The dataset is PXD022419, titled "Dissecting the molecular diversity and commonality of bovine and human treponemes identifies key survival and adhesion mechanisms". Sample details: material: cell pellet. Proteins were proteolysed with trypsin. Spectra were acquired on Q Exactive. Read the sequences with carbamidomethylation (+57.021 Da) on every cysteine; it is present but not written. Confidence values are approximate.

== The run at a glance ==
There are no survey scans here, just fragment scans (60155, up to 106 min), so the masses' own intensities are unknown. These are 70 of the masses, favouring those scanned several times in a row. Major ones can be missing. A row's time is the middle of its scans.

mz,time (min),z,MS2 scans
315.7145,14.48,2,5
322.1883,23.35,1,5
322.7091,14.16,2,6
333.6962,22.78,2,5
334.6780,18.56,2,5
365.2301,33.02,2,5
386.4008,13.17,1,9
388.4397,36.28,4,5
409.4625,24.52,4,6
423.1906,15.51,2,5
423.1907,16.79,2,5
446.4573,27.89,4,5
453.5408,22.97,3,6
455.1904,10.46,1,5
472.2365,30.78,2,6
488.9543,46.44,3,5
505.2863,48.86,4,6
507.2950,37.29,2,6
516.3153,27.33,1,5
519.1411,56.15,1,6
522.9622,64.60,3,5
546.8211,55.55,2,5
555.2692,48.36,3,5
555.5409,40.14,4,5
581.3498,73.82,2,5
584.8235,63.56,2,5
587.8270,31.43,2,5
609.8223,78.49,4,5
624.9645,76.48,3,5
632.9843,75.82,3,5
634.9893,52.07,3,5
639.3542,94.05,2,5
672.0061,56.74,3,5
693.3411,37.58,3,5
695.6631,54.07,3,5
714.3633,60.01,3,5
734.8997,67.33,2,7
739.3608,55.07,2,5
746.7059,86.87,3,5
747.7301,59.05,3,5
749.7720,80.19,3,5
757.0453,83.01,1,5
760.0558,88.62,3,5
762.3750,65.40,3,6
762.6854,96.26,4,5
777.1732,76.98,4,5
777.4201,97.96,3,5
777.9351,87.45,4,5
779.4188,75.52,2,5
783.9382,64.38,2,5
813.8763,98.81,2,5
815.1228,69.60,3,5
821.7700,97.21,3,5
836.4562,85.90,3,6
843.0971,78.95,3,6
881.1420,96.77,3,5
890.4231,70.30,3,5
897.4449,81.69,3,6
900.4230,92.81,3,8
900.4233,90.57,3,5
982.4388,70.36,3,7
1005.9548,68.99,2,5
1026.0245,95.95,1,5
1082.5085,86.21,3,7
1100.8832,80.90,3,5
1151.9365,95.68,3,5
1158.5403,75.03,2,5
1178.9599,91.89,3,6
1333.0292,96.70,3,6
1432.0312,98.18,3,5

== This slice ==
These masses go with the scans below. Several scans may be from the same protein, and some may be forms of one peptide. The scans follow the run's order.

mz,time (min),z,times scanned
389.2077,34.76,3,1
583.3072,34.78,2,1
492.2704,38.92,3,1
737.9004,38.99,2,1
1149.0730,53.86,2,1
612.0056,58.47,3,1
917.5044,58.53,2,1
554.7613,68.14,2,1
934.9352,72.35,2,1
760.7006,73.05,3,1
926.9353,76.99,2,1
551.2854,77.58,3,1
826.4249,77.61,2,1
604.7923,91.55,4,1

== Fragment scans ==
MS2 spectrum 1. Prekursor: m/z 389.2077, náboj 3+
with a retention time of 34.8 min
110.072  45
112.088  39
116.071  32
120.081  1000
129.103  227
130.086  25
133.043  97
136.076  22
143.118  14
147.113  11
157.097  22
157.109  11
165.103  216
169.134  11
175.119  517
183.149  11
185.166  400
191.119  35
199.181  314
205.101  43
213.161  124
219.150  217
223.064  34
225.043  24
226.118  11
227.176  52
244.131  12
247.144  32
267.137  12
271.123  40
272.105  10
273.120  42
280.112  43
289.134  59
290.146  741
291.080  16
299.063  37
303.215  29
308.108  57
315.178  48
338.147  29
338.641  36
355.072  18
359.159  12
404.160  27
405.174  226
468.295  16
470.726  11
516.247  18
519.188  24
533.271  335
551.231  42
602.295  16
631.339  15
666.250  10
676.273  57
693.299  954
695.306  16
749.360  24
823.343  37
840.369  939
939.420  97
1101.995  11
Rank 1: ILVFCKDDR [very high]
Assigned peaks:
112.088,immonium R-NH3
120.081,immonium F
133.043,immonium C(cam)
157.109,y1-H2O
175.119,y1
185.166,internal LV-CO
199.181,a2
213.161,internal LV
219.150,internal VF-CO
227.176,b2
244.131,internal KD
247.144,internal VF
267.137,y4^2
273.120,y2-NH3
280.112,internal FC-CO
289.134,internal CK
290.146,y2
308.108,internal FC
338.147,y5-H2O^2
338.641,y5-NH3^2
359.159,internal KDD
404.160,internal CKD
405.174,y3
516.247,y4-NH3
519.188,internal CKDD
533.271,y4
551.231,internal FCKD
676.273,y5-NH3
693.299,y5
823.343,y6-NH3
840.369,y6

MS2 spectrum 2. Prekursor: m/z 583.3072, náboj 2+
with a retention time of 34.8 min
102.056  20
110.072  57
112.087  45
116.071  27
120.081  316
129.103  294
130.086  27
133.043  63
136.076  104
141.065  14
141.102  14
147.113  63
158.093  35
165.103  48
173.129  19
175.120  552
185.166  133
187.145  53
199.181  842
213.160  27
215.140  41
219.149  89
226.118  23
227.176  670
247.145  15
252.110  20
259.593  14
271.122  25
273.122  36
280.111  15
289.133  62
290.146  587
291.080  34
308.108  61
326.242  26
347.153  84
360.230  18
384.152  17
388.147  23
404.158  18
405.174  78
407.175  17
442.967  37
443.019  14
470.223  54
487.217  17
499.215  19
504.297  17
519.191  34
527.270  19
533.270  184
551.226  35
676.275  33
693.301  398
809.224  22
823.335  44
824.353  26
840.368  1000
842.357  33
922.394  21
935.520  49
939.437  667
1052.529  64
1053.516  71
The same neutral mass as scan 1, in a different charge state and at about the same time. The peaks in common include scan 1's b2, y1, y2, y3, y4, y5 and y6.
Rank 1: ILVFCKDDR [very high]
Assigned peaks:
112.087,immonium R-NH3
120.081,immonium F
133.043,immonium C(cam)
158.093,y1-NH3
175.120,y1
185.166,internal LV-CO
199.181,a2
213.160,internal LV
219.149,internal VF-CO
227.176,b2
247.145,internal VF
273.122,y2-NH3
280.111,internal FC-CO
289.133,internal CK
290.146,y2
308.108,internal FC
326.242,b3
347.153,y5^2
360.230,internal LVF
388.147,y3-NH3
404.158,internal CKD
405.174,y3
407.175,internal VFC
470.223,y7^2
519.191,internal CKDD
533.270,y4
551.226,internal FCKD
676.275,y5-NH3
693.301,y5
823.335,y6-NH3
840.368,y6
939.437,y7
1052.529,y8

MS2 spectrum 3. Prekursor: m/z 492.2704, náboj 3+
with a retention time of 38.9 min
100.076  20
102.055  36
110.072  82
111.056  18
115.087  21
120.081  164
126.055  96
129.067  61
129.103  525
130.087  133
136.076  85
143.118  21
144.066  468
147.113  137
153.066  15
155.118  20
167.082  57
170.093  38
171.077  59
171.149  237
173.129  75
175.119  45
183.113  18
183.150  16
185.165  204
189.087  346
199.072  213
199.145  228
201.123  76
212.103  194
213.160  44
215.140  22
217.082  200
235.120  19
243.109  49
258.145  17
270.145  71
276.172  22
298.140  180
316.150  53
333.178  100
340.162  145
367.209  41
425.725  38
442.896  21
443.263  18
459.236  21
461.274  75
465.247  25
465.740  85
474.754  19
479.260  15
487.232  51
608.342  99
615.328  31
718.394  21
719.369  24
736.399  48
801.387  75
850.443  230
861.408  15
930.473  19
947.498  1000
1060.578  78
Rank 1: DTVVLPNQFKGEK [very high]
Assigned peaks:
102.055,immonium E
120.081,immonium F
129.103,y1-H2O
130.087,y1-NH3
147.113,y1
171.149,internal VV-CO
173.129,internal TV-CO
183.113,internal TV-H2O
185.165,internal VL-CO
189.087,a2
199.072,b2-H2O
199.145,internal VV
201.123,internal TV
212.103,internal PN
213.160,internal VL
217.082,b2
243.109,internal NQ
258.145,y2-H2O
276.172,internal FK
298.140,b3-H2O
316.150,b3
333.178,y3
340.162,internal PNQ
425.725,y7^2
443.263,y4-H2O
461.274,y4
465.247,y8-H2O^2
465.740,y8-NH3^2
487.232,internal PNQF
608.342,y5
615.328,internal PNQFK
718.394,y6-H2O
719.369,y6-NH3
736.399,y6
850.443,y7
930.473,y8-NH3
947.498,y8
1060.578,y9

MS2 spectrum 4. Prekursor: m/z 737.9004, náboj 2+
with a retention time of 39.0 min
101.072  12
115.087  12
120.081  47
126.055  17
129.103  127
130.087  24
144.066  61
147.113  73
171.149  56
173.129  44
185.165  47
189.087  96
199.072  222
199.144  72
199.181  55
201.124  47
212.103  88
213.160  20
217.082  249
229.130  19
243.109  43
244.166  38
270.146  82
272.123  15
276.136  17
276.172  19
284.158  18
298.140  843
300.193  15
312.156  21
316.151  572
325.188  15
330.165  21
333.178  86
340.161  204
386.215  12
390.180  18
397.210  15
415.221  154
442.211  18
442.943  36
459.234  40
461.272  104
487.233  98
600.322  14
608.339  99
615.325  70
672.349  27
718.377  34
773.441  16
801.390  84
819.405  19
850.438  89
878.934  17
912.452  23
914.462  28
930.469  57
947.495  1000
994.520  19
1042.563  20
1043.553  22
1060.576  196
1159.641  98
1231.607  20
The same neutral mass as scan 3, in a different charge state and at about the same time. Shared peaks include scan 3's b3, y1, y3, y4, y5, y7, y8 and y9.
Rank 1: DTVVLPNQFKGEK [very high]
Assigned peaks:
101.072,immonium Q
120.081,immonium F
129.103,y1-H2O
130.087,y1-NH3
147.113,y1
171.149,internal VV-CO
173.129,internal TV-CO
185.165,internal VL-CO
189.087,a2
199.072,b2-H2O
199.144,internal VV
201.124,internal TV
212.103,internal PN
213.160,internal VL
217.082,b2
243.109,internal NQ
276.136,internal QF
276.172,internal FK
298.140,b3-H2O
300.193,internal TVV
316.151,b3
325.188,internal LPN
333.178,y3
340.161,internal PNQ
390.180,internal NQF
397.210,b4-H2O
415.221,b4
461.272,y4
487.233,internal PNQF
600.322,b11^2
608.339,y5
615.325,internal PNQFK
672.349,internal PNQFKG
718.377,y6-H2O
850.438,y7
930.469,y8-NH3
947.495,y8
1042.563,y9-H2O
1043.553,y9-NH3
1060.576,y9
1159.641,y10

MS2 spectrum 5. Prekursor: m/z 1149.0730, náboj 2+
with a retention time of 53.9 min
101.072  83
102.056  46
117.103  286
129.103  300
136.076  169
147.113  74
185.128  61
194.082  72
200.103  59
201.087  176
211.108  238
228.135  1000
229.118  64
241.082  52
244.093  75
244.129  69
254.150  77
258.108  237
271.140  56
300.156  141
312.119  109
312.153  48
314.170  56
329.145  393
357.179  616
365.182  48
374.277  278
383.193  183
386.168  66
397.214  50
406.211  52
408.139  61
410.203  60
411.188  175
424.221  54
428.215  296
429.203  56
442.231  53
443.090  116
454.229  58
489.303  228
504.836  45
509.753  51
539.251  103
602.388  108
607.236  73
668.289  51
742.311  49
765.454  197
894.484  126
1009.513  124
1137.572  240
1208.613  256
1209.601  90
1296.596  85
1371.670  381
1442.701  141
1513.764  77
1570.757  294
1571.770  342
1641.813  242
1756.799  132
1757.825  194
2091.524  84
Rank 1: VQEALDAGAAYAGADEYIDKVK [very high]
Assigned peaks:
101.072,immonium Q
102.056,immonium E
129.103,y1-H2O
136.076,immonium Y
147.113,y1
185.128,internal AL
200.103,internal AGA
201.087,internal EA
211.108,b2-NH3
228.135,b2
229.118,internal LD
244.093,internal DAG
244.129,internal DK
258.108,internal QE
271.140,internal AGAA
300.156,internal ALD
314.170,internal EAL
329.145,internal QEA
357.179,b3
374.277,y3
408.139,internal DEY
410.203,b4-H2O
411.188,b4-NH3
428.215,b4
442.231,internal QEAL
489.303,y4
602.388,y5
765.454,y6
894.484,y7
1009.513,y8
1137.572,y10
1208.613,y11
1371.670,y12
1442.701,y13
1513.764,y14
1570.757,y15
1571.770,y15 M+1
1641.813,y16

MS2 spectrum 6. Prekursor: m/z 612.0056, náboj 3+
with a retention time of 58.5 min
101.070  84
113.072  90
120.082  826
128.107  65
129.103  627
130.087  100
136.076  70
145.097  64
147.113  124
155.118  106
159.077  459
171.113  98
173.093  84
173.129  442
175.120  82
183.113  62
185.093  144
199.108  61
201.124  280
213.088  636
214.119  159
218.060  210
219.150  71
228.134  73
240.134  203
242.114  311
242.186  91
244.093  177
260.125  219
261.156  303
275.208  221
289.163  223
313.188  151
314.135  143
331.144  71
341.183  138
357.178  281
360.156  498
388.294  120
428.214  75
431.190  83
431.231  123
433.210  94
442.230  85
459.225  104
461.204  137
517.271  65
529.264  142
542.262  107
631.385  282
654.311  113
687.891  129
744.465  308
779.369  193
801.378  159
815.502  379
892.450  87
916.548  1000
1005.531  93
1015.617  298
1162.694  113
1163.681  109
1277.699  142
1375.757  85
Rank 1: TGTVTPDFVTAINELKK [very high]
Assigned peaks:
120.082,immonium F
129.103,y1-H2O
130.087,y1-NH3
145.097,internal TA-CO
147.113,y1
159.077,b2
171.113,internal TP-CO
173.093,internal TA
173.129,internal TV-CO
183.113,internal TV-H2O
185.093,internal PD-CO
199.108,internal TP
201.124,internal TV
213.088,internal PD
228.134,internal IN
242.114,b3-H2O
242.186,internal LK
244.093,internal NE
260.125,b3
275.208,y2
314.135,internal TPD
341.183,b4-H2O
357.178,internal INE
360.156,internal PDF
388.294,y3
428.214,internal AINE
442.230,b5-H2O
459.225,internal PDFV
461.204,internal TPDF
631.385,y5
654.311,b7-H2O
687.891,y12^2
744.465,y6
801.378,b8-H2O
815.502,y7
916.548,y8
1015.617,y9
1162.694,y10
1277.699,y11

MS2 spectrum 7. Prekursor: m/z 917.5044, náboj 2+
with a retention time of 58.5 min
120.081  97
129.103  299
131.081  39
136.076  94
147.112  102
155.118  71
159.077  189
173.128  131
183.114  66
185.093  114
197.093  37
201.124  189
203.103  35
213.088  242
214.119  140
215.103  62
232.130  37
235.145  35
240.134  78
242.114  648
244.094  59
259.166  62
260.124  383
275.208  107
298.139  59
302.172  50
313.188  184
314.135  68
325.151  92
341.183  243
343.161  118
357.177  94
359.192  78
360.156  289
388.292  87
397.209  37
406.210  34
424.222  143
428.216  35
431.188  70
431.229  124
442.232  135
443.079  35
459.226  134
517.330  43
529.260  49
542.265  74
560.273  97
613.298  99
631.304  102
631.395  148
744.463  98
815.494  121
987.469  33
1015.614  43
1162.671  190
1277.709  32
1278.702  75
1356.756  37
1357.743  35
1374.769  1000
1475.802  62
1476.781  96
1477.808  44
The same neutral mass as scan 6, in a different charge state and at about the same time. The peaks in common include that scan's y1, y2, y3, y6, y7, y9, y10 and y11.
Rank 1: TGTVTPDFVTAINELKK [very high]
Assigned peaks:
120.081,immonium F
129.103,y1-H2O
131.081,a2
147.112,y1
159.077,b2
173.128,internal TV-CO
183.114,internal TV-H2O
185.093,internal PD-CO
201.124,internal TV
213.088,internal PD
232.130,a3
242.114,b3-H2O
244.094,internal NE
260.124,b3
275.208,y2
302.172,internal TVT
314.135,internal TPD
341.183,b4-H2O
357.177,internal INE
359.192,b4
360.156,internal PDF
388.292,y3
428.216,internal AINE
442.232,b5-H2O
459.226,internal PDFV
517.330,y4
560.273,internal PDFVT
631.304,internal PDFVTA
744.463,y6
815.494,y7
1015.614,y9
1162.671,y10
1277.709,y11
1356.756,y12-H2O
1357.743,y12-NH3
1374.769,y12
1475.802,y13

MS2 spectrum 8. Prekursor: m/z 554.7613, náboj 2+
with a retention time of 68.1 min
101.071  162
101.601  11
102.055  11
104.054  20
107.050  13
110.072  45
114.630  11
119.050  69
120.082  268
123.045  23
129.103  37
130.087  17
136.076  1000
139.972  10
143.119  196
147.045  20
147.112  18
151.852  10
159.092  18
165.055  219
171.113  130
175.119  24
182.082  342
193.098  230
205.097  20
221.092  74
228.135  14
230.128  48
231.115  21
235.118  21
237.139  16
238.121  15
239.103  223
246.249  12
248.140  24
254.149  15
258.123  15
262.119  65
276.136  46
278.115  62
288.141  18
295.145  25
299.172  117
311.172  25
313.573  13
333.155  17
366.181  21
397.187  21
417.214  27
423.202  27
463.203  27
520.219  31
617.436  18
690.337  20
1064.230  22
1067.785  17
Rank 1: no peptide assigned

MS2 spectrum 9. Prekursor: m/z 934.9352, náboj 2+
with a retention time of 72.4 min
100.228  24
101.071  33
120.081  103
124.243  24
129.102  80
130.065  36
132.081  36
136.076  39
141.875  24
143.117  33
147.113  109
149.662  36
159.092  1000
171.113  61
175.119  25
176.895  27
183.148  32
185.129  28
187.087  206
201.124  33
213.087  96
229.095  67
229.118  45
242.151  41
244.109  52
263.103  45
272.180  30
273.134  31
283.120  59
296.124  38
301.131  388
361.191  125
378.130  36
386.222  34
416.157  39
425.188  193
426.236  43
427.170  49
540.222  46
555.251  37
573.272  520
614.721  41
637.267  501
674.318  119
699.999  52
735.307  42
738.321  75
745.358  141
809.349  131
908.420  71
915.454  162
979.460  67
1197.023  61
Rank 1: GGWLDFDVAVATPDMM(ox)K [low]; or GGWLDFDVAVATPDM(ox)MK [low]
Assigned peaks (first sequence):
120.081,immonium F
129.102,y1-H2O
143.117,internal VA-CO
147.113,y1
159.092,immonium W
171.113,internal VA
201.124,internal LD-CO
213.087,internal PD
229.118,internal LD
242.151,internal AVA
244.109,internal GW
263.103,internal DF
273.134,a3
283.120,b3-H2O
301.131,b3
361.191,y3-CH4SO
378.130,internal DFD
425.188,y3
540.222,y4
573.272,y5-CH4SO
637.267,y5
674.318,y6-CH4SO
738.321,y6
745.358,y7-CH4SO
809.349,y7
908.420,y8
979.460,y9

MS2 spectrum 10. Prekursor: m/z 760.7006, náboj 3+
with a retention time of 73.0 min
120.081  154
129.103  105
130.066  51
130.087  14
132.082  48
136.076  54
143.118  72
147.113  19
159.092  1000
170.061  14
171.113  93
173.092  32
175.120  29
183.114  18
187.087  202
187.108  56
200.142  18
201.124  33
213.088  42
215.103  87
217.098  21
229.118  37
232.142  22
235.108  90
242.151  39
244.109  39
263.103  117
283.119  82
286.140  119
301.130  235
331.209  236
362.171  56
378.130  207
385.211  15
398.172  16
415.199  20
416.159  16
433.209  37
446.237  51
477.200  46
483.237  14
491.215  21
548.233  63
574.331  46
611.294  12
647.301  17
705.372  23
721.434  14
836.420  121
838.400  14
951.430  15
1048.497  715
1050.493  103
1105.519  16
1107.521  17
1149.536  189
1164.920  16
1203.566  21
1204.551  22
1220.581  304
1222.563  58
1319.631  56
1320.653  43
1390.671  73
Rank 1: GGWLDFDVAVATPDMMKDVGR [very high]
Assigned peaks:
120.081,immonium F
143.118,internal VA-CO
159.092,immonium W
171.113,internal VA
173.092,internal AT
175.120,y1
187.108,internal DV-CO
201.124,internal LD-CO
213.088,internal PD
215.103,internal DV
229.118,internal LD
232.142,y2
235.108,internal DF-CO
242.151,internal AVA
244.109,internal GW
263.103,internal DF
283.119,b3-H2O
286.140,internal DVA
301.130,b3
331.209,y3
362.171,internal FDV
378.130,internal DFD
385.211,internal DVAV
415.199,internal WLD
433.209,internal FDVA
446.237,y4
477.200,internal DFDV
491.215,internal LDFD
574.331,y5
705.372,y6
836.420,y7
951.430,y8
1048.497,y9
1149.536,y10
1203.566,y11-NH3
1220.581,y11
1319.631,y12
1390.671,y13

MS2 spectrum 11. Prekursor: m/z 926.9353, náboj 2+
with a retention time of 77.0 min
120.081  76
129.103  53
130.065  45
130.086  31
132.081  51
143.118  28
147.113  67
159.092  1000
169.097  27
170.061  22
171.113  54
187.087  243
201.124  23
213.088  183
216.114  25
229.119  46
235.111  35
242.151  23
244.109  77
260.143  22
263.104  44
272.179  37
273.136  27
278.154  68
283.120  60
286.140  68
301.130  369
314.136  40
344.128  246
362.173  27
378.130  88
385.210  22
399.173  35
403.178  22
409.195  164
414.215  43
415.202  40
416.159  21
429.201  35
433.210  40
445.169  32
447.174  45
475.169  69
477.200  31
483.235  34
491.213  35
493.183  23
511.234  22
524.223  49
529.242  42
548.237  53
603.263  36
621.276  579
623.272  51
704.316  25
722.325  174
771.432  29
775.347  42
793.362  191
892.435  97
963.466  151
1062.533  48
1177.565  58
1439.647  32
Compared with scan 10, the neutral mass is about 427.22 Da lighter. The peaks in common include that scan's b3. Moved by the same mass: scan 10's y5 to 147.113 (y1 here), y6 to 278.154 (y2 here), y7 to 409.195 (y3 here), y9 to 621.276 (y5 here), y10 to 722.325 (y6 here).
Rank 1: GGWLDFDVAVATPDMMK [very high]
Assigned peaks:
120.081,immonium F
129.103,y1-H2O
130.086,y1-NH3
143.118,internal VA-CO
147.113,y1
159.092,immonium W
171.113,internal VA
201.124,internal LD-CO
213.088,internal PD
216.114,internal GW-CO
229.119,internal LD
242.151,internal AVA
244.109,internal GW
260.143,y2-H2O
263.104,internal DF
273.136,a3
278.154,y2
283.120,b3-H2O
286.140,internal DVA
301.130,b3
314.136,internal TPD
344.128,internal PDM
362.173,internal FDV
378.130,internal DFD
385.210,internal DVAV
409.195,y3
414.215,b4
433.210,internal FDVA
475.169,internal PDMM
477.200,internal DFDV
491.213,internal LDFD
511.234,b5-H2O
524.223,y4
529.242,b5
603.263,y5-H2O
621.276,y5
704.316,y6-H2O
722.325,y6
775.347,y7-H2O
793.362,y7
892.435,y8
963.466,y9
1062.533,y10
1177.565,y11
1439.647,y13

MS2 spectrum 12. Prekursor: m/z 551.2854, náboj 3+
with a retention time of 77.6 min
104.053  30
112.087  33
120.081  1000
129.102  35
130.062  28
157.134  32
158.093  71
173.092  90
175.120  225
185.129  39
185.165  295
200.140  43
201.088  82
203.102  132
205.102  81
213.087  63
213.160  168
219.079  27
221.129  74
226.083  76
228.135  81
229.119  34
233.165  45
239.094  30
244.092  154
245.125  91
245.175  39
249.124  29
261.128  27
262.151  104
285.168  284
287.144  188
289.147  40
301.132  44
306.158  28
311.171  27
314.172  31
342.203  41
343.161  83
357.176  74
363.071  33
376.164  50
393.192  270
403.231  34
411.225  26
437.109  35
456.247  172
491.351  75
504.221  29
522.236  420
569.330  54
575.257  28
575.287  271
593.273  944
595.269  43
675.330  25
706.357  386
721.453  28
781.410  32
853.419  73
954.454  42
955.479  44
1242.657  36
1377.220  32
Rank 1: IVENIETFLAEMSR [very high]
Assigned peaks:
104.053,immonium M
112.087,immonium R-NH3
120.081,immonium F
157.134,internal LA-CO
158.093,y1-NH3
173.092,internal AE-CO
175.120,y1
185.129,internal LA
185.165,a2
200.140,internal NI-CO
201.088,internal AE
213.160,b2
219.079,internal MS
221.129,internal TF-CO
226.083,internal EN-H2O
228.135,internal NI
229.119,internal VE
244.092,internal EN
245.125,y2-NH3
249.124,internal TF
262.151,y2
314.172,internal LAE
342.203,b3
343.161,internal VEN
357.176,internal ENI
376.164,y3-NH3
393.192,y3
456.247,b4
504.221,y4-H2O
522.236,y4
569.330,b5
575.257,y5-H2O
593.273,y5
706.357,y6
781.410,b7-H2O
853.419,y7

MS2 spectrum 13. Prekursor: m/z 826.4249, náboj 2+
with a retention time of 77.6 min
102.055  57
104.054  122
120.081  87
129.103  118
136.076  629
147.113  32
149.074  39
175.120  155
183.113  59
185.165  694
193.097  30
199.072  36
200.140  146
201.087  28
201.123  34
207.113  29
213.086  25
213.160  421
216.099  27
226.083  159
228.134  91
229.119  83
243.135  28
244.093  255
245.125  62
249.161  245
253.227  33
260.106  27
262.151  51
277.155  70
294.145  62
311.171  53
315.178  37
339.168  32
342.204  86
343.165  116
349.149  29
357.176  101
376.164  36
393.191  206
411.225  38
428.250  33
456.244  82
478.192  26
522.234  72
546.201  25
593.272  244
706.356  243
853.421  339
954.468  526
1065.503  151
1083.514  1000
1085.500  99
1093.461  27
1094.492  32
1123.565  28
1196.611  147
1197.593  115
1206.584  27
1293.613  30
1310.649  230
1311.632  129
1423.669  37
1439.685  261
Same neutral mass as scan 12, in a different charge state and at about the same time. Recurring here: that scan's b4, y1, y2, y3, y4, y5, y6 and y7.
Rank 1: IVENIETFLAEMSR [very high]
Assigned peaks:
102.055,immonium E
104.054,immonium M
120.081,immonium F
175.120,y1
185.165,a2
200.140,internal NI-CO
201.087,internal AE
201.123,internal VE-CO
213.160,b2
216.099,internal EN-CO
226.083,internal EN-H2O
228.134,internal NI
229.119,internal VE
243.135,internal IE
244.093,internal EN
245.125,y2-NH3
262.151,y2
339.168,internal ENI-H2O
342.204,b3
343.165,internal VEN
357.176,internal ENI
376.164,y3-NH3
393.191,y3
428.250,a4
456.244,b4
522.234,y4
593.272,y5
706.356,y6
853.421,y7
954.468,y8
1065.503,y9-H2O
1083.514,y9
1196.611,y10
1293.613,y11-NH3
1310.649,y11
1439.685,y12

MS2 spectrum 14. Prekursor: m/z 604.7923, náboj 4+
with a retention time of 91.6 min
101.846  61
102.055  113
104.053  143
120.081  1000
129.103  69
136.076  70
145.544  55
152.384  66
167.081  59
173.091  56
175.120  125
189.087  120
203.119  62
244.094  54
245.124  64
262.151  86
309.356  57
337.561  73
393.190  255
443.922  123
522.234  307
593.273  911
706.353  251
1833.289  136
Relative to scan 13, this peptide measures about 764.30 Da heavier. The peaks in common include that scan's y1, y2, y3, y4, y5 and y6.
Rank 1: TSMDSDKIVENIETFLAEMSR [high]
Assigned peaks:
102.055,immonium E
104.053,immonium M
120.081,immonium F
175.120,y1
189.087,b2
244.094,internal EN
245.124,y2-NH3
262.151,y2
393.190,y3
522.234,y4
593.273,y5
706.353,y6

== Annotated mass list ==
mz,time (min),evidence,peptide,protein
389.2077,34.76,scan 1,ILVFCKDDR,rplA
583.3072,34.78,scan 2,ILVFCKDDR,rplA
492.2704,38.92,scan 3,DTVVLPNQFKGEK,rplA
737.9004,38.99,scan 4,DTVVLPNQFKGEK,rplA
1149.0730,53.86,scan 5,VQEALDAGAAYAGADEYIDKVK,rplA
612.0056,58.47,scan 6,TGTVTPDFVTAINELKK,rplA
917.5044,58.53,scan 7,TGTVTPDFVTAINELKK,rplA
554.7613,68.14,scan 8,unknown,-
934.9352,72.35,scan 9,GGWLDFDVAVATPDMM(ox)K (site uncertain),rplA
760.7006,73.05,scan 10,GGWLDFDVAVATPDMMKDVGR,rplA
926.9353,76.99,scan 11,GGWLDFDVAVATPDMMK,rplA
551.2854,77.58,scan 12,IVENIETFLAEMSR,rplA
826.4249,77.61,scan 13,IVENIETFLAEMSR,rplA
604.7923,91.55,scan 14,TSMDSDKIVENIETFLAEMSR,rplA

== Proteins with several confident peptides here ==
- Scans 1, 2, 3, 4, 5, 6, 7, 9, 10, 11, 12, 13 and 14: 8 peptides of Large ribosomal subunit protein uL1 (rplA, A0A0B7GTZ5, Treponema phagedenis). These scans cover residues 57-69, 71-122, 138-154 and 174-194 of its 226 residues.